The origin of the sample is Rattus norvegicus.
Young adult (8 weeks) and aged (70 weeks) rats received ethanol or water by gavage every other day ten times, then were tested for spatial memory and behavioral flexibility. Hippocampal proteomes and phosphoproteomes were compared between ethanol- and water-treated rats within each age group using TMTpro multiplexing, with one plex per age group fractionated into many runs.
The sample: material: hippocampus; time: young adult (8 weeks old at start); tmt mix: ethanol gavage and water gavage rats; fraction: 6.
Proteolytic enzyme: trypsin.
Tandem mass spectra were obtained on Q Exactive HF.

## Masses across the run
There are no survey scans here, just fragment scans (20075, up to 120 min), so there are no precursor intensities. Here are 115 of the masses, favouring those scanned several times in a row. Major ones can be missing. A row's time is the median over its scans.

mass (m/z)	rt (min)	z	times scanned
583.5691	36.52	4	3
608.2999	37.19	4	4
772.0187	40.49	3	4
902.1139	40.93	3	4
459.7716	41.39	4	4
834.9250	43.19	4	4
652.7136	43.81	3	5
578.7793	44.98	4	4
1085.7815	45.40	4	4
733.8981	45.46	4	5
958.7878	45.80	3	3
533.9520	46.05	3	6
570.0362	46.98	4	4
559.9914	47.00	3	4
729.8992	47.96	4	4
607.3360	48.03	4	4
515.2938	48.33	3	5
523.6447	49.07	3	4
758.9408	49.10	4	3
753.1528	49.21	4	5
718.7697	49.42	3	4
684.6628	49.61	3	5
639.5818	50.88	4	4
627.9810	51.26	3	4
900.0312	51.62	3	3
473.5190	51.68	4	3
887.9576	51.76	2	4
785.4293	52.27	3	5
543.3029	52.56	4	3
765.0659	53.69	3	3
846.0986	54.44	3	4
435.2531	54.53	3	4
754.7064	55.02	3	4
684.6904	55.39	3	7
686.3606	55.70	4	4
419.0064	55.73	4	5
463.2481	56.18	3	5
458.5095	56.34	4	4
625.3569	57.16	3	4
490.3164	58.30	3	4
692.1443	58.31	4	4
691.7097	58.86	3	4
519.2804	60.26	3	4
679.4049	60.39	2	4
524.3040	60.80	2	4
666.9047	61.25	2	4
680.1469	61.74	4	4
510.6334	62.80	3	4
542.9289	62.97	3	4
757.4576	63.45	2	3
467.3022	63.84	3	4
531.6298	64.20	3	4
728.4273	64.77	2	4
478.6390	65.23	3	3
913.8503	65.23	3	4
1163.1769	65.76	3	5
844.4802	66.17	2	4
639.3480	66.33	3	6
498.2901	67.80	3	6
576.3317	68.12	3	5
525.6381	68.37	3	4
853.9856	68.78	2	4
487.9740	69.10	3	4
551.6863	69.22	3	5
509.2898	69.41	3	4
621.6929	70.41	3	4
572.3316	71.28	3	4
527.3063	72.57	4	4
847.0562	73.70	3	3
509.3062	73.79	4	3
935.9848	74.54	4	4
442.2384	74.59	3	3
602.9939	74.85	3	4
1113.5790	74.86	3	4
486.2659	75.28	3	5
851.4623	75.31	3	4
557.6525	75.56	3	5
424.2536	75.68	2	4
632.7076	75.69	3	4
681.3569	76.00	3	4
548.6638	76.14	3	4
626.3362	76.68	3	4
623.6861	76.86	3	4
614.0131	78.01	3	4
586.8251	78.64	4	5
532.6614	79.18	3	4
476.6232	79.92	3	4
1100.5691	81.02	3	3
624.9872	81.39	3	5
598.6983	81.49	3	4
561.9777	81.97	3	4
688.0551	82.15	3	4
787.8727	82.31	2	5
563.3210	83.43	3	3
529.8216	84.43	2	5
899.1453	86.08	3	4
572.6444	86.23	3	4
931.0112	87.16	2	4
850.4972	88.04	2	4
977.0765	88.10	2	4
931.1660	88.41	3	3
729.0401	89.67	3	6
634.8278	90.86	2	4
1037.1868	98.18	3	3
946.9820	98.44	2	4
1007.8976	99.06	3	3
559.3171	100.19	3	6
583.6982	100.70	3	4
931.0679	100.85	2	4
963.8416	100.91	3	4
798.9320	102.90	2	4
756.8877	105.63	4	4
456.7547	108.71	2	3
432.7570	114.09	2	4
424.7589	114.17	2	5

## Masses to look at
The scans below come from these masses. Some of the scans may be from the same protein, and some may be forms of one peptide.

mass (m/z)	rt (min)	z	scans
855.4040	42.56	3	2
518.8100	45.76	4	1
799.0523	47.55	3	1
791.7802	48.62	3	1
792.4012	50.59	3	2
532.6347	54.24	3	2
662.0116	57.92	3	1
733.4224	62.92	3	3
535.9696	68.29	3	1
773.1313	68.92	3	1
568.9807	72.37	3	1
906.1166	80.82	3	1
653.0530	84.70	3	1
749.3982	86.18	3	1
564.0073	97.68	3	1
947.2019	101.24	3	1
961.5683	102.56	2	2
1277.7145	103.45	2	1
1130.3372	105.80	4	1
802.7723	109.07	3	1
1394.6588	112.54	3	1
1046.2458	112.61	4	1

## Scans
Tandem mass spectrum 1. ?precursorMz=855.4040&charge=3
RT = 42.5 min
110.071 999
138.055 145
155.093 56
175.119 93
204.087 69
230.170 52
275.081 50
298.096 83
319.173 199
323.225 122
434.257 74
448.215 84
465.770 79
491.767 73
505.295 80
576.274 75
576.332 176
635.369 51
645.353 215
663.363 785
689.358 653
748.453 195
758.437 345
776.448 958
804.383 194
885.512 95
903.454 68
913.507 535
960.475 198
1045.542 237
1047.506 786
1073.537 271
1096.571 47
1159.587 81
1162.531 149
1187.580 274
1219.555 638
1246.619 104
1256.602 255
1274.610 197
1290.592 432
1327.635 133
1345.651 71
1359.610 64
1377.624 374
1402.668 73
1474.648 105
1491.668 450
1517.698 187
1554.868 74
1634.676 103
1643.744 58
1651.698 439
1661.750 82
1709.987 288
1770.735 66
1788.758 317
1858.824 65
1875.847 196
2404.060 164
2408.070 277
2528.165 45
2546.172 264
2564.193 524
Peak identities: 175.119 (y1 +R) | 319.173 (y3 +GS) | 448.215 (y4 +E) | 576.274 (y5 +Q) | 689.358 (y6 +L) | 804.383 (y7 +D) | 903.454 (y8 +V) | 960.475 (y9 +G) | 1047.506 (y10 +S) | 1162.531 (y11 +D) | 1219.555 (y12 +G) | 1290.592 (y13 +A) | 1377.624 (y14 +S) | 1491.668 (y15 +N) | 1651.698 (y16 +C[Carbamidomethyl]) | 1788.758 (y17 +H) | 434.257 (b1 +[TMTpro]-E) | 505.295 (b2 +A) | 576.332 (b3 +A) | 663.363 (b4 +S) | 776.448 (b5 +I) | 913.507 (b6 +H) | 1073.537 (b7 +C[Carbamidomethyl]) | 1187.580 (b8 +N) | 1274.610 (b9 +S) | 1345.651 (b10 +A) | 1402.668 (b11 +G) | 1517.698 (b12 +D) | 1661.750 (b14 +SG) | 1875.847 (b16 +VD) | 1359.610 (y14-18) | 1474.648 (y15-17) | 1634.676 (y16-17) | 1770.735 (y17-18) | 645.353 (b4-18) | 758.437 (b5-18) | 1256.602 (b9-18) | 1327.635 (b10-18) | 1643.744 (b14-18) | 1858.824 (b16-17) | 635.369 (a4) | 748.453 (a5) | 885.512 (a6) | 1045.542 (a7) | 1159.587 (a8) | 1246.619 (a9) | 2564.193 (precursor) | 275.081 (int C[Carbamidomethyl]N) | 298.096 (int HC[Carbamidomethyl]) | 110.071 (imm. H)
Match: [TMTpro]-EAASIHC[Carbamidomethyl]NSAGDSGVDLQEGSR - very high

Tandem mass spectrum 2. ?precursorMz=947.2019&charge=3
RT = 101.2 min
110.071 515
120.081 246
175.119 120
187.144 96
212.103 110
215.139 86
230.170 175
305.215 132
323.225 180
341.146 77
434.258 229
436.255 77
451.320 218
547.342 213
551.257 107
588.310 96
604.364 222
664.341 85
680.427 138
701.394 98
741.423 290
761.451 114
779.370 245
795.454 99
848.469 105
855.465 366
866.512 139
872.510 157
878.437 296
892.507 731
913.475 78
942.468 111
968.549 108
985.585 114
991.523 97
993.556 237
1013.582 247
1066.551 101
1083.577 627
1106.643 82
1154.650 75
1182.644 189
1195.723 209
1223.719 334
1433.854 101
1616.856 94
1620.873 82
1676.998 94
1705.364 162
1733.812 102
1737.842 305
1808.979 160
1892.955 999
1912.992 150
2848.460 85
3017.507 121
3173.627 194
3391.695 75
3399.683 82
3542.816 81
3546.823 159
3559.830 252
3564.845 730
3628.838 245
Peak identities: 451.320 (y1 +K[TMTpro]) | 680.427 (y3 +TQ) | 795.454 (y4 +D) | 892.507 (y5 +P) | 993.556 (y6 +T) | 1106.643 (y7 +L) | 866.512 (b8) | 1013.582 (b9 +F) | 1223.719 (b11 +PL) | 1620.873 (b16) | 985.585 (a9) | 1195.723 (a11) | 341.146 (int PAGD) | 436.255 (int PLPAG) | 120.081 (imm. F) | 305.215 (cleaved tag)
Match: ERPISLGIFPLPAGDGLLTPDTQK[TMTpro] - high

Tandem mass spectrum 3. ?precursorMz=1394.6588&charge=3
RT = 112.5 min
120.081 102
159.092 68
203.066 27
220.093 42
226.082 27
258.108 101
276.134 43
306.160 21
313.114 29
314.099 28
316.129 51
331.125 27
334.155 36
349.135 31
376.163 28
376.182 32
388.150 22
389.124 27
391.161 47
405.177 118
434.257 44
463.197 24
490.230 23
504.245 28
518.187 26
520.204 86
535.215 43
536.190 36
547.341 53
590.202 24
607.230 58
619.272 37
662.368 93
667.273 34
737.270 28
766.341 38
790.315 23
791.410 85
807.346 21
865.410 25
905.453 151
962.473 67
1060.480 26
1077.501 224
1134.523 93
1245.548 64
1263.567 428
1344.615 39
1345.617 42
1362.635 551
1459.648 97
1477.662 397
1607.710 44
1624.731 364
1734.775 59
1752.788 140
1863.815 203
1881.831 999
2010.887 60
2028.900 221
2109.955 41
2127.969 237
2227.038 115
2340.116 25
Peak identities: 220.093 (y2 +NS) | 349.135 (y3 +E) | 535.215 (y4 +W) | 434.257 (b1 +[TMTpro]-E) | 547.341 (b2 +L) | 662.368 (b3 +D) | 791.410 (b4 +E) | 905.453 (b5 +N) | 962.473 (b6 +G) | 1077.501 (b7 +D) | 1134.523 (b8 +G) | 1263.567 (b9 +E) | 1362.635 (b10 +V) | 1477.662 (b11 +D) | 1624.731 (b12 +F) | 1752.788 (b13 +Q) | 1881.831 (b14 +E) | 2028.900 (b15 +F) | 2127.969 (b16 +V) | 2227.038 (b17 +V) | 2340.116 (b18 +L) | 203.066 (y2-17) | 331.125 (y3-18) | 518.187 (y4-17) | 1060.480 (b7-17) | 1245.548 (b9-18) | 1344.615 (b10-18) | 1345.617 (b10-17) | 1459.648 (b11-18) | 1607.710 (b12-17) | 1734.775 (b13-18) | 1863.815 (b14-18) | 2010.887 (b15-18) | 2109.955 (b16-18) | 258.108 (int QE) | 276.134 (int FQ) | 306.160 (int FW-28) | 316.129 (int WE) | 334.155 (int FW) | 376.163 (int NNF) | 389.124 (int C[Carbamidomethyl]NN) | 391.161 (int DFQ) | 405.177 (int FQE) | 463.197 (int FWE) | 490.230 (int VDFQ) | 504.245 (int QEFV) | 520.204 (int DFQE) | 536.190 (int C[Carbamidomethyl]NNF) | 120.081 (imm. F) | 159.092 (imm. W)
Match: [TMTpro]-ELDENGDGEVDFQEFVVLVAALTVAC[Carbamidomethyl]NNFFWENS - very high

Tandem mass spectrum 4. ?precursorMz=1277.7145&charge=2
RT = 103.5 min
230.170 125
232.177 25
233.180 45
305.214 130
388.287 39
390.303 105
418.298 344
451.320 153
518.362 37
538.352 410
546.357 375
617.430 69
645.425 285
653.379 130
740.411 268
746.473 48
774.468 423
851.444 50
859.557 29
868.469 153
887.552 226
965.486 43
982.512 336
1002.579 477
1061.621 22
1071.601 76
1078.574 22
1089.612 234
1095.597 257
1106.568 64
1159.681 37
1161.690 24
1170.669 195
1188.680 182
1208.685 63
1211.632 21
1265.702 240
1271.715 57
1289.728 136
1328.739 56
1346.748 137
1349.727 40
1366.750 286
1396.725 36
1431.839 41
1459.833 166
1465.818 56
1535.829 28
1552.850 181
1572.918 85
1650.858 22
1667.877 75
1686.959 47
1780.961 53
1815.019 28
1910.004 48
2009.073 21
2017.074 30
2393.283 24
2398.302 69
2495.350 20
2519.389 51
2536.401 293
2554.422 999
Peak identities: 451.320 (y1 +K[TMTpro]) | 538.352 (y2 +S) | 653.379 (y3 +D) | 740.411 (y4 +S) | 868.469 (y5 +Q) | 982.512 (y6 +N) | 1095.597 (y7 +L) | 1208.685 (y8 +L) | 1265.702 (y9 +G) | 1366.750 (y10 +T) | 1465.818 (y11 +V) | 1552.850 (y12 +S) | 1667.877 (y13 +D) | 1780.961 (y14 +L) | 1910.004 (y15 +E) | 2009.073 (y16 +V) | 418.298 (b1 +[TMTpro]-L) | 546.357 (b2 +Q) | 645.425 (b3 +V) | 774.468 (b4 +E) | 887.552 (b5 +L) | 1002.579 (b6 +D) | 1089.612 (b7 +S) | 1188.680 (b8 +V) | 1289.728 (b9 +T) | 1346.748 (b10 +G) | 1459.833 (b11 +L) | 1572.918 (b12 +L) | 1686.959 (b13 +N) | 1815.019 (b14 +Q) | 2017.074 (b16 +SD) | 851.444 (y5-17) | 965.486 (y6-17) | 1078.574 (y7-17) | 1349.727 (y10-17) | 1535.829 (y12-17) | 1650.858 (y13-17) | 1071.601 (b7-18) | 1170.669 (b8-18) | 1271.715 (b9-18) | 1328.739 (b10-18) | 390.303 (a1) | 518.362 (a2) | 617.430 (a3) | 746.473 (a4) | 859.557 (a5) | 1061.621 (a7) | 1431.839 (a11) | 2554.422 (precursor) | 305.214 (cleaved tag)
Match: [TMTpro]-LQVELDSVTGLLNQSDSK[TMTpro] - very high

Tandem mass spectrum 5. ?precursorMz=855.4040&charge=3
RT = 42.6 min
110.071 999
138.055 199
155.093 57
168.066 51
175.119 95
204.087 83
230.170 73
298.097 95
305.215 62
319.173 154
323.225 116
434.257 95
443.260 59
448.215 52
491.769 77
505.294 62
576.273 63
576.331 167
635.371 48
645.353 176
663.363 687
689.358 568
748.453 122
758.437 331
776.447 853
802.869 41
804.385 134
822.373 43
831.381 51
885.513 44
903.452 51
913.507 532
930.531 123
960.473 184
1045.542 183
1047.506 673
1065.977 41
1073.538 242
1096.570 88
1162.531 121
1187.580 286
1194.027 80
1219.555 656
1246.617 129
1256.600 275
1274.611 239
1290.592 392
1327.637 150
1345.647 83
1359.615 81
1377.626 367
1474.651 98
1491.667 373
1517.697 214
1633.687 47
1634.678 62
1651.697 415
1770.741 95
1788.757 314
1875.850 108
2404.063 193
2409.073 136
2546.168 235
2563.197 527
The same precursor as scan 1 and at about the same time. The peaks in common include that scan's y10, y11, y12, y13, y14, y15, y16 and y17.
Peak identities: 175.119 (y1 +R) | 319.173 (y3 +GS) | 448.215 (y4 +E) | 576.273 (y5 +Q) | 689.358 (y6 +L) | 804.385 (y7 +D) | 903.452 (y8 +V) | 960.473 (y9 +G) | 1047.506 (y10 +S) | 1162.531 (y11 +D) | 1219.555 (y12 +G) | 1290.592 (y13 +A) | 1377.626 (y14 +S) | 1491.667 (y15 +N) | 1651.697 (y16 +C[Carbamidomethyl]) | 1788.757 (y17 +H) | 1065.977 (y21^2) | 434.257 (b1 +[TMTpro]-E) | 505.294 (b2 +A) | 576.331 (b3 +A) | 663.363 (b4 +S) | 776.447 (b5 +I) | 913.507 (b6 +H) | 1073.538 (b7 +C[Carbamidomethyl]) | 1187.580 (b8 +N) | 1274.611 (b9 +S) | 1345.647 (b10 +A) | 1517.697 (b12 +GD) | 802.869 (b13^2 +S) | 831.381 (b14^2 +G) | 1875.850 (b16 +VD) | 1359.615 (y14-18) | 1474.651 (y15-17) | 1633.687 (y16-18) | 1634.678 (y16-17) | 1770.741 (y17-18) | 645.353 (b4-18) | 758.437 (b5-18) | 1256.600 (b9-18) | 1327.637 (b10-18) | 822.373 (b14-18^2) | 635.371 (a4) | 748.453 (a5) | 885.513 (a6) | 1045.542 (a7) | 1246.617 (a9) | 298.097 (int HC[Carbamidomethyl]) | 110.071 (imm. H) | 305.215 (cleaved tag)
Match: [TMTpro]-EAASIHC[Carbamidomethyl]NSAGDSGVDLQEGSR - very high

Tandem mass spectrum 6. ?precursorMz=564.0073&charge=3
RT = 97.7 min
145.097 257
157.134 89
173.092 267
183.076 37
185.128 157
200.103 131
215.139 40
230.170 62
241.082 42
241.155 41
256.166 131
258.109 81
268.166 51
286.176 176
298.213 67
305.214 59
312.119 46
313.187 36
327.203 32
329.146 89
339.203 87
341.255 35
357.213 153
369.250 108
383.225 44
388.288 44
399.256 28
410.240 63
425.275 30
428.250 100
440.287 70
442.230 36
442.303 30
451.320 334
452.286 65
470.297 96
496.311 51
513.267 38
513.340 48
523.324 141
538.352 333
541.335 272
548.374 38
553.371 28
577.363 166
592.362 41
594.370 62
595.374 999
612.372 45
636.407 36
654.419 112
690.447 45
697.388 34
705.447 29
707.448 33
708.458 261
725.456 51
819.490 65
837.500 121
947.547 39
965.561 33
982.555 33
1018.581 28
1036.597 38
Peak identities: 451.320 (y1 +K[TMTpro]) | 538.352 (y2 +S) | 595.374 (y3 +G) | 708.458 (y4 +L) | 837.500 (y5 +E) | 965.561 (y6 +Q) | 1036.597 (y7 +A) | 173.092 (b2 +TA) | 286.176 (b3 +L) | 357.213 (b4 +A) | 470.297 (b5 +L) | 541.335 (b6 +A) | 654.419 (b7 +I) | 725.456 (b8 +A) | 982.555 (b10 +QE) | 577.363 (y3-18) | 690.447 (y4-18) | 819.490 (y5-18) | 947.547 (y6-18) | 1018.581 (y7-18) | 268.166 (b3-18) | 339.203 (b4-18) | 452.286 (b5-18) | 523.324 (b6-18) | 636.407 (b7-18) | 707.448 (b8-18) | 145.097 (a2) | 442.303 (a5) | 513.340 (a6) | 157.134 (int AL-28) | 185.128 (int AL) | 200.103 (int AQ) | 256.166 (int ALA) | 258.109 (int QE) | 298.213 (int LAL) | 313.187 (int IAQ) | 329.146 (int AQE) | 369.250 (int ALAL) | 442.230 (int IAQE) | 305.214 (cleaved tag)
Match: TALALAIAQELGSK[TMTpro] - very high

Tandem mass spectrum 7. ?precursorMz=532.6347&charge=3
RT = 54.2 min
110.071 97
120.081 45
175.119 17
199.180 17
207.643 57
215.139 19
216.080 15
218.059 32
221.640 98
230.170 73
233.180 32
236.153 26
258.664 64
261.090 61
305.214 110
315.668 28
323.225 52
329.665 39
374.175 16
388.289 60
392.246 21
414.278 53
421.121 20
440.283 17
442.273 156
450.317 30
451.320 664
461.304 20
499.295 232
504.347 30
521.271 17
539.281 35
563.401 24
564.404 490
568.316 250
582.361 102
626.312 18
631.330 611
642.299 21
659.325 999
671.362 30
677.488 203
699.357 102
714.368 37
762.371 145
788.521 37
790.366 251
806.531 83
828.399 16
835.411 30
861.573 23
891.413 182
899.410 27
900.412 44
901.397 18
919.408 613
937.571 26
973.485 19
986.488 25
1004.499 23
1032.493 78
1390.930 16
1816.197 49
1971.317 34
Peak identities: nothing assigned
Match: no reliable match

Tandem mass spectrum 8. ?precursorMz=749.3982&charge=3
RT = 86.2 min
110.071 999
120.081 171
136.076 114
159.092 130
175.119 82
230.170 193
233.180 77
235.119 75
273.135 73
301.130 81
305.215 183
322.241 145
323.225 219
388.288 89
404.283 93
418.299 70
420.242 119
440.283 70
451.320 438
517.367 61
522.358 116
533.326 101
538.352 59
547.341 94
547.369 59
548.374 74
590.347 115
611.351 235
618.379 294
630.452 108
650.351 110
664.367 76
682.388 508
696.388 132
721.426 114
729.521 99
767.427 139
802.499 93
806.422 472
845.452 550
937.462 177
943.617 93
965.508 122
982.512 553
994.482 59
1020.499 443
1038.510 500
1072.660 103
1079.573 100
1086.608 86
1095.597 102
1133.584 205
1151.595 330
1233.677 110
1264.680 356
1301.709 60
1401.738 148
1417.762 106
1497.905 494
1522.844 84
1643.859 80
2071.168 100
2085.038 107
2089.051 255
Peak identities: 451.320 (y1 +K[TMTpro]) | 611.351 (y2 +C[Carbamidomethyl]) | 682.388 (y3 +A) | 845.452 (y4 +Y) | 982.512 (y5 +H) | 1095.597 (y6 +L) | 420.242 (b1 +[TMTpro]-D) | 590.347 (b3 +GL) | 806.422 (b5 +TD) | 937.462 (b6 +M) | 1038.510 (b7 +T) | 1151.595 (b8 +L) | 1264.680 (b9 +L) | 1401.738 (b10 +H) | 1020.499 (b7-18) | 1133.584 (b8-18) | 273.135 (int HY-28) | 301.130 (int HY) | 110.071 (imm. H) | 136.076 (imm. Y) | 305.215 (cleaved tag)
Match: [TMTpro]-DGLTDMTLLHYAC[Carbamidomethyl]K[TMTpro] - very high

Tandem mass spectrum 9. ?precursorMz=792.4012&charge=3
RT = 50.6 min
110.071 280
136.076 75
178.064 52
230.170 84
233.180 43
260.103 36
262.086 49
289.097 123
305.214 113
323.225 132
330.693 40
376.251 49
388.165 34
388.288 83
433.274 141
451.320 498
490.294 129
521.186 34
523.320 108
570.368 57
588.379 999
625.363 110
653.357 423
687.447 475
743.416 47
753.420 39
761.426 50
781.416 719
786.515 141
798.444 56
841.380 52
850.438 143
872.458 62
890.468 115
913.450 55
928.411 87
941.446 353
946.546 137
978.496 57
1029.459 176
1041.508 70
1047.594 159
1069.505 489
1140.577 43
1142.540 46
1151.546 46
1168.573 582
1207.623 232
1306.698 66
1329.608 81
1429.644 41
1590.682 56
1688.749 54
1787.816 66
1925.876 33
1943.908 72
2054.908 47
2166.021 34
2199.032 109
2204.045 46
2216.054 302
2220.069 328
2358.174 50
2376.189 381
Peak identities: 451.320 (y1 +K[TMTpro]) | 588.379 (y2 +H) | 687.447 (y3 +V) | 786.515 (y4 +V) | 946.546 (y5 +C[Carbamidomethyl]) | 1047.594 (y6 +T) | 1207.623 (y7 +C[Carbamidomethyl]) | 1306.698 (y8 +V) | 433.274 (b1 +[TMTpro]-Q) | 490.294 (b2 +G) | 653.357 (b3 +Y) | 781.416 (b4 +Q) | 941.446 (b5 +C[Carbamidomethyl]) | 1069.505 (b6 +Q) | 1168.573 (b7 +V) | 1429.644 (b9 +C[Carbamidomethyl]T) | 1688.749 (b11 +C[Carbamidomethyl]V) | 1787.816 (b12 +V) | 570.368 (y2-18) | 1151.546 (b7-17) | 625.363 (a3) | 753.420 (a4) | 913.450 (a5) | 1041.508 (a6) | 1140.577 (a7) | 262.086 (int C[Carbamidomethyl]T) | 289.097 (int QC[Carbamidomethyl]) | 388.165 (int C[Carbamidomethyl]QV) | 521.186 (int VC[Carbamidomethyl]TC[Carbamidomethyl]) | 110.071 (imm. H) | 136.076 (imm. Y) | 305.214 (cleaved tag)
Match: [TMTpro]-QGYQC[Carbamidomethyl]QVC[Carbamidomethyl]TC[Carbamidomethyl]VVHK[TMTpro] - very high

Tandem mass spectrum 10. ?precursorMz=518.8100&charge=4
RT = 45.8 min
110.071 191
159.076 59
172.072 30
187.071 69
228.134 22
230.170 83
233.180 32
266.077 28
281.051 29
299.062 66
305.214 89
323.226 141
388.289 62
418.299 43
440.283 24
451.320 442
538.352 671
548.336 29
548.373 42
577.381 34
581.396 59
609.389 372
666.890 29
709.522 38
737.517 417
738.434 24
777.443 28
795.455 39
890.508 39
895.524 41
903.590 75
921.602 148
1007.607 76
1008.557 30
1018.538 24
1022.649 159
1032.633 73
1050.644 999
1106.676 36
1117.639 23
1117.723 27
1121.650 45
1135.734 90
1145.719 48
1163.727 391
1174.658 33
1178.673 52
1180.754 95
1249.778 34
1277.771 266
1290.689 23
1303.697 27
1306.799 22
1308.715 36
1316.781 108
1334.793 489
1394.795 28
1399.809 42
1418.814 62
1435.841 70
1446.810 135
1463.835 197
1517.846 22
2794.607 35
Peak identities: 451.320 (y1 +K[TMTpro]) | 538.352 (y2 +S) | 609.389 (y3 +A) | 738.434 (y4 +E) | 795.455 (y5 +G) | 737.517 (b1 +[TMTpro]-K[TMTpro]) | 921.602 (b3 +PS) | 1050.644 (b4 +E) | 1163.727 (b5 +L) | 1277.771 (b6 +N) | 1334.793 (b7 +G) | 1463.835 (b8 +E) | 777.443 (y5-18) | 903.590 (b3-18) | 1032.633 (b4-18) | 1145.719 (b5-18) | 1316.781 (b7-18) | 1446.810 (b8-17) | 1517.846 (b9-17) | 709.522 (a1) | 1022.649 (a4) | 1135.734 (a5) | 1249.778 (a6) | 1306.799 (a7) | 1435.841 (a8) | 159.076 (int AS) | 172.072 (int NG) | 187.071 (int GE) | 228.134 (int LN) | 305.214 (cleaved tag)
Match: [TMTpro]-K[TMTpro]PSELNGEASK[TMTpro] - very high

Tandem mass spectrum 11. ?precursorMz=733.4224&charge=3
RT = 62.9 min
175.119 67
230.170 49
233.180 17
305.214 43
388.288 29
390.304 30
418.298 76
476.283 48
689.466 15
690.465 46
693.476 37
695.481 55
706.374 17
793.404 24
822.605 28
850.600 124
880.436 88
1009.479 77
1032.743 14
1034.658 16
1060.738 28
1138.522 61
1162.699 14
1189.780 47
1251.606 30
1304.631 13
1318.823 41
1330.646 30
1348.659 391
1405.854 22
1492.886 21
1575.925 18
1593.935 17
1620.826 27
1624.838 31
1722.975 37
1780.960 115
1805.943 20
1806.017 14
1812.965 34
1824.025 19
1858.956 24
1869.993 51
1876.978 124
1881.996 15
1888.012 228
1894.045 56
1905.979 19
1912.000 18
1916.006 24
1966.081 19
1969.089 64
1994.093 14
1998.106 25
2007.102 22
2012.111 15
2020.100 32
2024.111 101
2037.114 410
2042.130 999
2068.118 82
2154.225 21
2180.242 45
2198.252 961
Peak identities: 175.119 (y1 +R) | 476.283 (y4 +TSL) | 706.374 (y6 +TE) | 793.404 (y7 +S) | 880.436 (y8 +S) | 1009.479 (y9 +E) | 1138.522 (y10 +E) | 1251.606 (y11 +L) | 1348.659 (y12 +P) | 1780.960 (y13 +K[TMTpro]) | 418.298 (b1 +[TMTpro]-L) | 850.600 (b2 +K[TMTpro]) | 1060.738 (b4 +PL) | 1189.780 (b5 +E) | 1318.823 (b6 +E) | 1405.854 (b7 +S) | 1492.886 (b8 +S) | 1593.935 (b9 +T) | 1722.975 (b10 +E) | 1824.025 (b11 +T) | 1330.646 (y12-18) | 1575.925 (b9-18) | 1806.017 (b11-18) | 1894.045 (b12-17) | 2007.102 (b13-17) | 390.304 (a1) | 822.605 (a2) | 1032.743 (a4) | 2198.252 (precursor) | 305.214 (cleaved tag)
Match: [TMTpro]-LK[TMTpro]PLEESSTETSLR - very high

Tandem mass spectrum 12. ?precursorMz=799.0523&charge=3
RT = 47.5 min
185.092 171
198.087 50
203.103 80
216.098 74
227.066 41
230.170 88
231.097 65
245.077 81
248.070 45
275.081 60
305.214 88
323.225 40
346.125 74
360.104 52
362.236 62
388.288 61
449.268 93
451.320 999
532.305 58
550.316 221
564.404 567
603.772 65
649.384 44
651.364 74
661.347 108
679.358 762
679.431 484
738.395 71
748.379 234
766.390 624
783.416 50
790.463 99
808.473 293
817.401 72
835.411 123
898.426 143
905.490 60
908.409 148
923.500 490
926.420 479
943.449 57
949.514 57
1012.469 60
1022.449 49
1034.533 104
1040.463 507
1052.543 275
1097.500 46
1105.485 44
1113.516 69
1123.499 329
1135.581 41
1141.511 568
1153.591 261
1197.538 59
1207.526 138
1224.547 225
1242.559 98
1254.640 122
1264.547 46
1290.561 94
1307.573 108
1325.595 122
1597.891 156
Peak identities: 451.320 (y1 +K[TMTpro]) | 564.404 (y2 +L) | 679.431 (y3 +D) | 808.473 (y4 +E) | 923.500 (y5 +D) | 1052.543 (y6 +E) | 1153.591 (y7 +T) | 1254.640 (y8 +T) | 362.236 (b1 +[TMTpro]-G) | 449.268 (b2 +S) | 550.316 (b3 +T) | 679.358 (b4 +E) | 766.390 (b5 +S) | 926.420 (b6 +C[Carbamidomethyl]) | 1040.463 (b7 +N) | 1141.511 (b8 +T) | 1242.559 (b9 +T) | 790.463 (y4-18) | 905.490 (y5-18) | 1034.533 (y6-18) | 1135.581 (y7-18) | 532.305 (b3-18) | 661.347 (b4-18) | 748.379 (b5-18) | 908.409 (b6-18) | 1022.449 (b7-18) | 1123.499 (b8-18) | 1224.547 (b9-18) | 1325.595 (b10-18) | 651.364 (a4) | 738.395 (a5) | 898.426 (a6) | 1012.469 (a7) | 1113.516 (a8) | 185.092 (int TT-18) | 198.087 (int NT-18) | 203.103 (int TT) | 216.098 (int NT) | 227.066 (int ED-18) | 231.097 (int TE) | 245.077 (int ED) | 248.070 (int SC[Carbamidomethyl]) | 275.081 (int C[Carbamidomethyl]N) | 346.125 (int TED) | 360.104 (int DED) | 305.214 (cleaved tag)
Match: [TMTpro]-GSTESC[Carbamidomethyl]NTTTEDEDLK[TMTpro] - very high

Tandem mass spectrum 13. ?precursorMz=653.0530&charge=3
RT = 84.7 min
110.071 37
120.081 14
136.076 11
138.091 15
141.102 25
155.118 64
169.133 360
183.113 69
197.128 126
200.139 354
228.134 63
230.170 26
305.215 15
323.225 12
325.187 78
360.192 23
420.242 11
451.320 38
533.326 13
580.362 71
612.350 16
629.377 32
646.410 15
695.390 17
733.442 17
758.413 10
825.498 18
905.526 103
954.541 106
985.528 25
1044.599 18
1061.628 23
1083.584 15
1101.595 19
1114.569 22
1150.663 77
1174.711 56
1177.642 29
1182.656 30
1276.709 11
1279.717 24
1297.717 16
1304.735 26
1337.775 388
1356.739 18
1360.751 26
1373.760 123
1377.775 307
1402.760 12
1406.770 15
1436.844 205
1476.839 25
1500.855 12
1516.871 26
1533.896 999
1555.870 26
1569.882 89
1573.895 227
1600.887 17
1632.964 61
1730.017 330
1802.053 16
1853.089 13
Peak identities: 451.320 (y1 +K[TMTpro]) | 580.362 (y2 +E) | 695.390 (y3 +D) | 905.526 (y5 +PL) | 1061.628 (y6 +R) | 1174.711 (y7 +L) | 1337.775 (y8 +Y) | 1436.844 (y9 +V) | 1533.896 (y10 +P) | 1632.964 (y11 +V) | 1730.017 (y12 +P) | 228.134 (b2 +NL) | 325.187 (b3 +P) | 1044.599 (y6-17) | 1516.871 (y10-17) | 1360.751 (b12-17) | 200.139 (a2) | 169.133 (int PV-28) | 197.128 (int PV) | 360.192 (int PVY) | 629.377 (int PVYLR) | 136.076 (imm. Y) | 305.215 (cleaved tag)
Match: NLPVPVYLRPLDEK[TMTpro] - very high

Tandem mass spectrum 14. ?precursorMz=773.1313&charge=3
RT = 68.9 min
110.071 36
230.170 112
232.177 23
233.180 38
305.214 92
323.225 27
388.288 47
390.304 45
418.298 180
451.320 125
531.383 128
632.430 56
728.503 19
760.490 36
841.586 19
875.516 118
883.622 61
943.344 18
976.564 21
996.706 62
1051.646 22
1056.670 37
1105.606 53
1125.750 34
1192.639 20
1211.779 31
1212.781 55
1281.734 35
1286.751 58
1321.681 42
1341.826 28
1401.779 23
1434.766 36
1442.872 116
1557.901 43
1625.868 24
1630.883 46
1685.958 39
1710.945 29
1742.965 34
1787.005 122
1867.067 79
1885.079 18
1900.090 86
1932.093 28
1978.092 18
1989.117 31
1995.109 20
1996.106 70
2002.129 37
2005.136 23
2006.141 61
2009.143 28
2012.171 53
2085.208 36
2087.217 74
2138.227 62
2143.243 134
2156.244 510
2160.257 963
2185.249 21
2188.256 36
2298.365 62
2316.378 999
Peak identities: 451.320 (y1 +K[TMTpro]) | 883.622 (y2 +K[TMTpro]) | 996.706 (y3 +L) | 1125.750 (y4 +E) | 1212.781 (y5 +S) | 1341.826 (y6 +E) | 1442.872 (y7 +T) | 1557.901 (y8 +D) | 1685.958 (y9 +Q) | 1787.005 (y10 +T) | 1900.090 (y11 +I) | 418.298 (b1 +[TMTpro]-L) | 531.383 (b2 +I) | 632.430 (b3 +T) | 760.490 (b4 +Q) | 875.516 (b5 +D) | 976.564 (b6 +T) | 1105.606 (b7 +E) | 1192.639 (b8 +S) | 1321.681 (b9 +E) | 1434.766 (b10 +L) | 1867.067 (b11 +K[TMTpro]) | 390.304 (a1) | 305.214 (cleaved tag)
Match: [TMTpro]-LITQDTESELK[TMTpro]K[TMTpro] - very high

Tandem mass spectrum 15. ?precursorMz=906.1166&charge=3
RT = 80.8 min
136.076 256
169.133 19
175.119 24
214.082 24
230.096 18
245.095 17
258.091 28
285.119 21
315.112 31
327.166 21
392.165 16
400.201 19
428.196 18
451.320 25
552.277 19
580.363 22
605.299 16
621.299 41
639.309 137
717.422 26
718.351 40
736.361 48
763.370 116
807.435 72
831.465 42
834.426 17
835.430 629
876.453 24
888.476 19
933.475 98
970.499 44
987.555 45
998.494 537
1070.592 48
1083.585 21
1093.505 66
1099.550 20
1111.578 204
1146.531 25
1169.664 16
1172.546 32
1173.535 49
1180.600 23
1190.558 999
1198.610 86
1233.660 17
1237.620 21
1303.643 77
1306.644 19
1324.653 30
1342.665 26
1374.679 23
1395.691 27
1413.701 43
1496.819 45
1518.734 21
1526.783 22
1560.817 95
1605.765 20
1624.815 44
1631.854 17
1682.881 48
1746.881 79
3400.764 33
Peak identities: 175.119 (y1 +R) | 605.299 (y5) | 763.370 (y7 +GT) | 876.453 (y8 +I) | 933.475 (y9 +G) | 1093.505 (y10 +C[Carbamidomethyl]) | 1190.558 (y11 +P) | 1303.643 (y12 +I) | 1374.679 (y13 +A) | 1518.734 (y15 +GS) | 1605.765 (y16 +S) | 552.277 (b2 +[TMTpro]-SC[Carbamidomethyl]) | 639.309 (b3 +S) | 736.361 (b4 +P) | 835.430 (b5 +V) | 998.494 (b6 +Y) | 1111.578 (b7 +L) | 1198.610 (b8 +S) | 1342.665 (b10 +GS) | 1413.701 (b11 +A) | 1526.783 (b12 +I) | 1172.546 (y11-18) | 1173.535 (y11-17) | 621.299 (b3-18) | 718.351 (b4-18) | 1180.600 (b8-18) | 1237.620 (b9-18) | 1324.653 (b10-18) | 1395.691 (b11-18) | 807.435 (a5) | 970.499 (a6) | 1083.585 (a7) | 230.096 (int PC[Carbamidomethyl]-28) | 258.091 (int PC[Carbamidomethyl]) | 315.112 (int PC[Carbamidomethyl]G) | 428.196 (int IPC[Carbamidomethyl]G) | 136.076 (imm. Y)
Match: [TMTpro]-SC[Carbamidomethyl]SPVYLSGSAIPC[Carbamidomethyl]GIGTNTSQR - very high

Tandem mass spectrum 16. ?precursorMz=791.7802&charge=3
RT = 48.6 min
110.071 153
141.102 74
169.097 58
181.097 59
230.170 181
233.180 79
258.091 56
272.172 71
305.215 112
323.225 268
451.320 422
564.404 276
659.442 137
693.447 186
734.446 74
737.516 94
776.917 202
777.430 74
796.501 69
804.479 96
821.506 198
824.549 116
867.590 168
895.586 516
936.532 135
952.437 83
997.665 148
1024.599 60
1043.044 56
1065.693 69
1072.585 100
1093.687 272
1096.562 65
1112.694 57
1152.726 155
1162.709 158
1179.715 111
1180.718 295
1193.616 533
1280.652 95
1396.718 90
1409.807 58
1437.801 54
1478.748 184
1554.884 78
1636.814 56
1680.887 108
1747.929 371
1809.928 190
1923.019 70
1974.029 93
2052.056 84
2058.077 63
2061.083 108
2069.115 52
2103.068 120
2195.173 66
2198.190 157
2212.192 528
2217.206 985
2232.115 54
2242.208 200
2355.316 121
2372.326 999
Peak identities: 451.320 (y1 +K[TMTpro]) | 564.404 (y2 +L) | 693.447 (y3 +E) | 821.506 (y4 +Q) | 936.532 (y5 +D) | 1096.562 (y6 +C[Carbamidomethyl]) | 1193.616 (y7 +P) | 1280.652 (y8 +S) | 1478.748 (y10 +PT) | 1636.814 (y12 +SA) | 737.516 (b1 +[TMTpro]-K[TMTpro]) | 824.549 (b2 +S) | 895.586 (b3 +A) | 1093.687 (b5 +PT) | 1180.718 (b6 +S) | 1437.801 (b8 +PC[Carbamidomethyl]) | 776.917 (b9^2 +D) | 1680.887 (b10 +Q) | 1809.928 (b11 +E) | 1923.019 (b12 +L) | 804.479 (y4-17) | 1162.709 (b6-18) | 867.590 (a3) | 1065.693 (a5) | 1152.726 (a6) | 1409.807 (a8) | 141.102 (int AP-28) | 169.097 (int AP) | 258.091 (int PC[Carbamidomethyl]) | 305.215 (cleaved tag)
Match: [TMTpro]-K[TMTpro]SAPTSPC[Carbamidomethyl]DQELK[TMTpro] - very high

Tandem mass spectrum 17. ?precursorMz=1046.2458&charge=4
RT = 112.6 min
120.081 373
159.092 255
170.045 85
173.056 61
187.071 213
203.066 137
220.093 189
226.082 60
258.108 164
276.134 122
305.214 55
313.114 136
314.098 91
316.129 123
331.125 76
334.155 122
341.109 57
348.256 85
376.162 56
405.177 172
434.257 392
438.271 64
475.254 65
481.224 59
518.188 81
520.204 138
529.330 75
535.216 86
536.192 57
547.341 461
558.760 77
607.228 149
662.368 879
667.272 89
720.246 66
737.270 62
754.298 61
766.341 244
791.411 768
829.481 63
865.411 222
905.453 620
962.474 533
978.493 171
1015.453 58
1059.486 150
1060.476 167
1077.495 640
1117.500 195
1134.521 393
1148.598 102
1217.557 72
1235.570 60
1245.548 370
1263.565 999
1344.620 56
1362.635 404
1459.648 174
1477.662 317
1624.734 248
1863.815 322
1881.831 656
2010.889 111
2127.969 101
The same neutral mass as scan 3, at another charge and at about the same time. Recurring here: scan 3's b9, b10, b11, b12, b14, b16, y2 and y4.
Peak identities: 220.093 (y2 +NS) | 535.216 (y4 +WE) | 434.257 (b1 +[TMTpro]-E) | 547.341 (b2 +L) | 662.368 (b3 +D) | 791.411 (b4 +E) | 905.453 (b5 +N) | 962.474 (b6 +G) | 1077.495 (b7 +D) | 1134.521 (b8 +G) | 1263.565 (b9 +E) | 1362.635 (b10 +V) | 1477.662 (b11 +D) | 1624.734 (b12 +F) | 1881.831 (b14 +QE) | 2127.969 (b16 +FV) | 203.066 (y2-17) | 331.125 (y3-18) | 518.188 (y4-17) | 529.330 (b2-18) | 1059.486 (b7-18) | 1060.476 (b7-17) | 1117.500 (b8-17) | 1245.548 (b9-18) | 1344.620 (b10-18) | 1459.648 (b11-18) | 1863.815 (b14-18) | 2010.889 (b15-18) | 1235.570 (a9) | 173.056 (int GD) | 187.071 (int GE) | 258.108 (int QE) | 276.134 (int FQ) | 316.129 (int WE) | 334.155 (int FW) | 376.162 (int NNF) | 405.177 (int FQE) | 475.254 (int EFVV) | 481.224 (int FFW) | 520.204 (int DFQE) | 536.192 (int C[Carbamidomethyl]NNF) | 120.081 (imm. F) | 159.092 (imm. W) | 305.214 (cleaved tag)
Match: [TMTpro]-ELDENGDGEVDFQEFVVLVAALTVAC[Carbamidomethyl]NNFFWENS - high

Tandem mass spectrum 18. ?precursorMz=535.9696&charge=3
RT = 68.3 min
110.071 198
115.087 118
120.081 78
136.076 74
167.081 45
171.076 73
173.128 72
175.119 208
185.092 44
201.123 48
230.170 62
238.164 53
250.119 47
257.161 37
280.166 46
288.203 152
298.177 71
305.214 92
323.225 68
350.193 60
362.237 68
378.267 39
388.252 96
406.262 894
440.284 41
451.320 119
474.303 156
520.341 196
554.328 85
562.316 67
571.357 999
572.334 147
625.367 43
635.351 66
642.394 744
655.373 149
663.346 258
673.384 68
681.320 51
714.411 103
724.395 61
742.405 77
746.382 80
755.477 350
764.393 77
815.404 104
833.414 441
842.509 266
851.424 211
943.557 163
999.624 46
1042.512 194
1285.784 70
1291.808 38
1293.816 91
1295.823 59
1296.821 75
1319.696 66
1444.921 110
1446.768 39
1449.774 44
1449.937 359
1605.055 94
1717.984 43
Peak identities: 175.119 (y1 +R) | 474.303 (y4 +SLV) | 571.357 (y5 +P) | 642.394 (y6 +A) | 755.477 (y7 +I) | 842.509 (y8 +S) | 943.557 (y9 +T) | 406.262 (b1 +[TMTpro]-T) | 663.346 (b3 +PC[Carbamidomethyl]) | 764.393 (b4 +T) | 851.424 (b5 +S) | 257.161 (y2-17) | 554.328 (y5-17) | 625.367 (y6-17) | 746.382 (b4-18) | 833.414 (b5-18) | 378.267 (a1) | 635.351 (a3) | 167.081 (int PS-18) | 173.128 (int SI-28) | 185.092 (int PS) | 201.123 (int SI) | 280.166 (int PSL-18) | 298.177 (int PSL) | 305.214 (cleaved tag)
Match: [TMTpro]-TPC[Carbamidomethyl]TSIAPSLVR - very high

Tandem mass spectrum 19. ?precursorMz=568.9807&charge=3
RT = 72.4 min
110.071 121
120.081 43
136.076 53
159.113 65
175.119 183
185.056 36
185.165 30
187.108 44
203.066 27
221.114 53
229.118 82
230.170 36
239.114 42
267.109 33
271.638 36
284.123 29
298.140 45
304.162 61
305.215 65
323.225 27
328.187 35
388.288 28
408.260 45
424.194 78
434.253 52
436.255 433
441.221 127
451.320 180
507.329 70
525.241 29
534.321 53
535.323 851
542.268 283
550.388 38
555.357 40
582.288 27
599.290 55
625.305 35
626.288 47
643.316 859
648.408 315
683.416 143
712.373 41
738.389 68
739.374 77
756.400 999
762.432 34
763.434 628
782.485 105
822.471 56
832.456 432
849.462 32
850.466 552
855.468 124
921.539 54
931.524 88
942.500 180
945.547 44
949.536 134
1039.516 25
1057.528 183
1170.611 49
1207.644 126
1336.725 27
Peak identities: 175.119 (y1 +R) | 304.162 (y2 +E) | 441.221 (y3 +H) | 221.114 (y3^2) | 542.268 (y4 +T) | 271.638 (y4^2) | 643.316 (y5 +T) | 756.400 (y6 +L) | 855.468 (y7 +V) | 942.500 (y8 +S) | 1057.528 (y9 +D) | 1170.611 (y10 +L) | 436.255 (b1 +[TMTpro]-M) | 535.323 (b2 +V) | 648.408 (b3 +L) | 763.434 (b4 +D) | 850.466 (b5 +S) | 949.536 (b6 +V) | 424.194 (y3-17) | 525.241 (y4-17) | 625.305 (y5-18) | 626.288 (y5-17) | 738.389 (y6-18) | 739.374 (y6-17) | 1039.516 (y9-18) | 832.456 (b5-18) | 931.524 (b6-18) | 408.260 (a1) | 507.329 (a2) | 822.471 (a5) | 921.539 (a6) | 159.113 (int SV-28) | 185.056 (int DS-18) | 187.108 (int SV) | 203.066 (int DS) | 229.118 (int LD) | 239.114 (int TH) | 267.109 (int HE) | 328.187 (int VLD) | 110.071 (imm. H) | 305.215 (cleaved tag)
Match: [TMTpro]-MVLDSVLTTHER - very high

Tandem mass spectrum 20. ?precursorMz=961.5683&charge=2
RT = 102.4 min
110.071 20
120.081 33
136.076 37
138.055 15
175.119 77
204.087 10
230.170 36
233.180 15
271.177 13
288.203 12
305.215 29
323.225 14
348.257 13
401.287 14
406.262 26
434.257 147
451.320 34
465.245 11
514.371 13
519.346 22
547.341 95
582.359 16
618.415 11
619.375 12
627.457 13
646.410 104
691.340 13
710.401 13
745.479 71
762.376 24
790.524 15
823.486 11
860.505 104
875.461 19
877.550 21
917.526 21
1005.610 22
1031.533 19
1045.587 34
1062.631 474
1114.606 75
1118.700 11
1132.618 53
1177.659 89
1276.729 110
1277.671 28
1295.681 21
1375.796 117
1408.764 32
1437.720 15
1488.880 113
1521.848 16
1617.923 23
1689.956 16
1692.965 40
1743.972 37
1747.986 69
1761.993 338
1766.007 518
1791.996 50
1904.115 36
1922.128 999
Peak identities: 175.119 (y1 +R) | 288.203 (y2 +I) | 401.287 (y3 +L) | 514.371 (y4 +L) | 627.457 (y5 +L) | 790.524 (y6 +Y) | 877.550 (y7 +S) | 1005.610 (y8 +Q) | 1062.631 (y9 +G) | 1177.659 (y10 +D) | 1276.729 (y11 +V) | 1375.796 (y12 +V) | 1488.880 (y13 +I) | 434.257 (b1 +[TMTpro]-E) | 547.341 (b2 +I) | 646.410 (b3 +V) | 745.479 (b4 +V) | 860.505 (b5 +D) | 917.526 (b6 +G) | 1045.587 (b7 +Q) | 1132.618 (b8 +S) | 1295.681 (b9 +Y) | 1408.764 (b10 +L) | 1521.848 (b11 +L) | 271.177 (y2-17) | 1114.606 (b8-18) | 1277.671 (b9-18) | 406.262 (a1) | 519.346 (a2) | 618.415 (a3) | 1922.128 (precursor) | 136.076 (imm. Y) | 305.215 (cleaved tag)
Match: [TMTpro]-EIVVDGQSYLLLIR - very high

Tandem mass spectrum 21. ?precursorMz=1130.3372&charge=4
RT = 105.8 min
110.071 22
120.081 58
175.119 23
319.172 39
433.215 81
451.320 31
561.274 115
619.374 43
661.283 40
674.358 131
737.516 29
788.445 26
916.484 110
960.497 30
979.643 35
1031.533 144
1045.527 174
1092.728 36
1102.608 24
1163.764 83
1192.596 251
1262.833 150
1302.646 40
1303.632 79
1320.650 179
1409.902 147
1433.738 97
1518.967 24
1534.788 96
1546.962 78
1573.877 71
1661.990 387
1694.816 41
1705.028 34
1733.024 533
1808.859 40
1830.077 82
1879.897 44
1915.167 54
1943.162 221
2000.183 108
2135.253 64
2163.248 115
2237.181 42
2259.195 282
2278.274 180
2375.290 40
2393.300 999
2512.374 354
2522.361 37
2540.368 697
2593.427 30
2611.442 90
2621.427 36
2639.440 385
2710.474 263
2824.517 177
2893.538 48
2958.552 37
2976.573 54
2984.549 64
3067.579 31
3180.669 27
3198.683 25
Peak identities: 175.119 (y1 +R) | 319.172 (y3 +GS) | 433.215 (y4 +N) | 561.274 (y5 +Q) | 674.358 (y6 +L) | 916.484 (y8 +EL) | 1045.527 (y9 +E) | 1192.596 (y10 +F) | 1320.650 (y11 +Q) | 1433.738 (y12 +I) | 1534.788 (y13 +T) | 1694.816 (y14 +C[Carbamidomethyl]) | 1808.859 (y15 +N) | 1879.897 (y16 +A) | 737.516 (b1 +[TMTpro]-K[TMTpro]) | 979.643 (b3 +IE) | 1092.728 (b4 +L) | 1163.764 (b5 +A) | 1262.833 (b6 +V) | 1409.902 (b7 +F) | 1546.962 (b8 +H) | 1661.990 (b9 +D) | 1733.024 (b10 +A) | 1830.077 (b11 +P) | 1943.162 (b12 +I) | 2000.183 (b13 +G) | 2163.248 (b14 +Y) | 2278.274 (b15 +D) | 2393.300 (b16 +D) | 2540.368 (b17 +F) | 2639.440 (b18 +V) | 2710.474 (b19 +A) | 2824.517 (b20 +N) | 2984.549 (b21 +C[Carbamidomethyl]) | 3198.683 (b23 +TI) | 1302.646 (y11-18) | 1303.632 (y11-17) | 2375.290 (b16-18) | 2522.361 (b17-18) | 2621.427 (b18-18) | 3067.579 (b22-18) | 3180.669 (b23-18) | 1518.967 (a8) | 1705.028 (a10) | 1915.167 (a12) | 2135.253 (a14) | 2512.374 (a17) | 2611.442 (a18) | 661.283 (int PIGYDD) | 110.071 (imm. H) | 120.081 (imm. F)
Match: [TMTpro]-K[TMTpro]IELAVFHDAPIGYDDFVANC[Carbamidomethyl]TIQFEELLQNGSR - very high

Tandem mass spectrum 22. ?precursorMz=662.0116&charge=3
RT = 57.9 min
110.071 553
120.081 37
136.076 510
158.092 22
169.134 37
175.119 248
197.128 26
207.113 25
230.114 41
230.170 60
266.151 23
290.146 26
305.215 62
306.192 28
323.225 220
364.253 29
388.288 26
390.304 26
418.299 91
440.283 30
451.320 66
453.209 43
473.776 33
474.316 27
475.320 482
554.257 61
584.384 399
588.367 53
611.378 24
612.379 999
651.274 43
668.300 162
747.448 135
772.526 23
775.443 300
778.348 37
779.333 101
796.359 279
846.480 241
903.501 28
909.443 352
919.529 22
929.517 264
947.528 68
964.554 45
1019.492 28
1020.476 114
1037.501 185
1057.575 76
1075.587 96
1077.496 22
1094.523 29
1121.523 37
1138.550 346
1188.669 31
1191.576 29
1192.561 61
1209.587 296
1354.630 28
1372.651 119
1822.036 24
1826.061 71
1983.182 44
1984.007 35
Peak identities: 175.119 (y1 +R) | 290.146 (y2 +D) | 453.209 (y3 +Y) | 554.257 (y4 +T) | 668.300 (y5 +N) | 796.359 (y6 +Q) | 909.443 (y7 +L) | 1037.501 (y8 +Q) | 1138.550 (y9 +T) | 1209.587 (y10 +A) | 1372.651 (y11 +Y) | 418.299 (b1 +[TMTpro]-L) | 475.320 (b2 +G) | 612.379 (b3 +H) | 775.443 (b4 +Y) | 846.480 (b5 +A) | 947.528 (b6 +T) | 1075.587 (b7 +Q) | 1188.669 (b8 +L) | 158.092 (y1-17) | 651.274 (y5-17) | 778.348 (y6-18) | 779.333 (y6-17) | 1019.492 (y8-18) | 1020.476 (y8-17) | 1121.523 (y9-17) | 1191.576 (y10-18) | 1192.561 (y10-17) | 1354.630 (y11-18) | 929.517 (b6-18) | 1057.575 (b7-18) | 390.304 (a1) | 584.384 (a3) | 747.448 (a4) | 919.529 (a6) | 230.114 (int TQ) | 110.071 (imm. H) | 136.076 (imm. Y) | 305.215 (cleaved tag)
Match: [TMTpro]-LGHYATQLQNTYDR - very high

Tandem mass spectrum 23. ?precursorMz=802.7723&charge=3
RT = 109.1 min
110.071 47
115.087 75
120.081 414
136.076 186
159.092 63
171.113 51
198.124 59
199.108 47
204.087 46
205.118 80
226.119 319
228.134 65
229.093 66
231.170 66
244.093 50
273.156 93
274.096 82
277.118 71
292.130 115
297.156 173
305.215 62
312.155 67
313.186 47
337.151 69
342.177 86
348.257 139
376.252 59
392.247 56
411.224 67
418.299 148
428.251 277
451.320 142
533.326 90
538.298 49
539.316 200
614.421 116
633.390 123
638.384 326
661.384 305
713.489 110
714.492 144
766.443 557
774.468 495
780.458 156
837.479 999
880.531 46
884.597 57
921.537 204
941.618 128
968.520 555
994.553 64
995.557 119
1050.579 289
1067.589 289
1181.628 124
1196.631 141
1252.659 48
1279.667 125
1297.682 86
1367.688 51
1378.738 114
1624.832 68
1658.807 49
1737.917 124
Peak identities: 428.251 (y4) | 376.252 (b1 +[TMTpro]-A) | 539.316 (b2 +Y) | 638.384 (b3 +V) | 766.443 (b4 +Q) | 837.479 (b5 +A) | 968.520 (b6 +M) | 1067.589 (b7 +V) | 1196.631 (b8 +E) | 1297.682 (b9 +T) | 1624.832 (b12 +VNN) | 1737.917 (b13 +L) | 313.186 (y3-18) | 411.224 (y4-17) | 1279.667 (b9-18) | 1378.738 (b10-18) | 348.257 (a1) | 198.124 (int QP-28) | 226.119 (int QP) | 228.134 (int VQ) | 229.093 (int NN) | 297.156 (int PQA) | 342.177 (int NNL) | 136.076 (imm. Y) | 305.215 (cleaved tag)
Match: [TMTpro]-AYVQAMVETVNNLLQPQAL - very high

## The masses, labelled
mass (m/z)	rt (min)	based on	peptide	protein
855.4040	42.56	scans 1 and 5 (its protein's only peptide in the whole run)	[TMTpro]-EAASIHC[Carbamidomethyl]NSAGDSGVDLQEGSR	Tacc1 (rests on one peptide)
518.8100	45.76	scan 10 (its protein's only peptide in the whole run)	[TMTpro]-K[TMTpro]PSELNGEASK[TMTpro]	Cd44 (rests on one peptide)
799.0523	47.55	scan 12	[TMTpro]-GSTESC[Carbamidomethyl]NTTTEDEDLK[TMTpro]	Camk2g
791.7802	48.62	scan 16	[TMTpro]-K[TMTpro]SAPTSPC[Carbamidomethyl]DQELK[TMTpro]	Prkce
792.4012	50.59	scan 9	[TMTpro]-QGYQC[Carbamidomethyl]QVC[Carbamidomethyl]TC[Carbamidomethyl]VVHK[TMTpro]	Prkce (or a close relative)
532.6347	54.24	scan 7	no label	-
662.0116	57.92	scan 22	[TMTpro]-LGHYATQLQNTYDR	Stat5a (or a close relative)
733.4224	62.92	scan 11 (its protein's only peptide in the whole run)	[TMTpro]-LK[TMTpro]PLEESSTETSLR	Slc7a4 (rests on one peptide)
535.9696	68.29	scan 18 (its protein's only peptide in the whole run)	[TMTpro]-TPC[Carbamidomethyl]TSIAPSLVR	Dgkq (rests on one peptide)
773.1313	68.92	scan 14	[TMTpro]-LITQDTESELK[TMTpro]K[TMTpro]	Stat5a (or a close relative)
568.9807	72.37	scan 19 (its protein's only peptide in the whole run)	[TMTpro]-MVLDSVLTTHER	Mrpl48 (rests on one peptide)
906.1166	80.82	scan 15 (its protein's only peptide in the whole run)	[TMTpro]-SC[Carbamidomethyl]SPVYLSGSAIPC[Carbamidomethyl]GIGTNTSQR	Cfap418 (rests on one peptide)
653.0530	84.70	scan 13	NLPVPVYLRPLDEK[TMTpro]	Spag9
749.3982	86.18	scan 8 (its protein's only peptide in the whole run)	[TMTpro]-DGLTDMTLLHYAC[Carbamidomethyl]K[TMTpro]	Clip3 (rests on one peptide)
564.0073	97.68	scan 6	TALALAIAQELGSK[TMTpro]	Ruvbl1
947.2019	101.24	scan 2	ERPISLGIFPLPAGDGLLTPDTQK[TMTpro]	Spag9
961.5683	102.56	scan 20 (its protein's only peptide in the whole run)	[TMTpro]-EIVVDGQSYLLLIR	Agap1 (rests on one peptide)
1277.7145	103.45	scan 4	[TMTpro]-LQVELDSVTGLLNQSDSK[TMTpro]	Myh9
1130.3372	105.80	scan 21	[TMTpro]-K[TMTpro]IELAVFHDAPIGYDDFVANC[Carbamidomethyl]TIQFEELLQNGSR	Prkce
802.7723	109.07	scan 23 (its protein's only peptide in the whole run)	[TMTpro]-AYVQAMVETVNNLLQPQAL	Adgrl3 (rests on one peptide)
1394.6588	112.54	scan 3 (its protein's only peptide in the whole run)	[TMTpro]-ELDENGDGEVDFQEFVVLVAALTVAC[Carbamidomethyl]NNFFWENS	S100a1 (rests on one peptide)
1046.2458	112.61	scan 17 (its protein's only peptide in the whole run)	[TMTpro]-ELDENGDGEVDFQEFVVLVAALTVAC[Carbamidomethyl]NNFFWENS	S100a1 (rests on one peptide)

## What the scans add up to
- Scans 2 and 13: 2 peptides of C-Jun-amino-terminal kinase-interacting protein 4 (Spag9, A0A0G2K6E8). These scans cover residues 199-222 and 672-685 of its 1352 residues.
- Scans 9, 16 and 21: 3 peptides of Protein kinase C epsilon type (Prkce, P09216). These scans cover residues 78-111, 197-210 and 345-357 of its 737 residues. 1 of the peptides could also come from a close relative.
- Scans 14 and 22: 2 peptides of Signal transducer and activator of transcription 5A (Stat5a, Q62771). These scans cover residues 87-100 and 153-164 of its 793 residues. Each could also come from a close relative.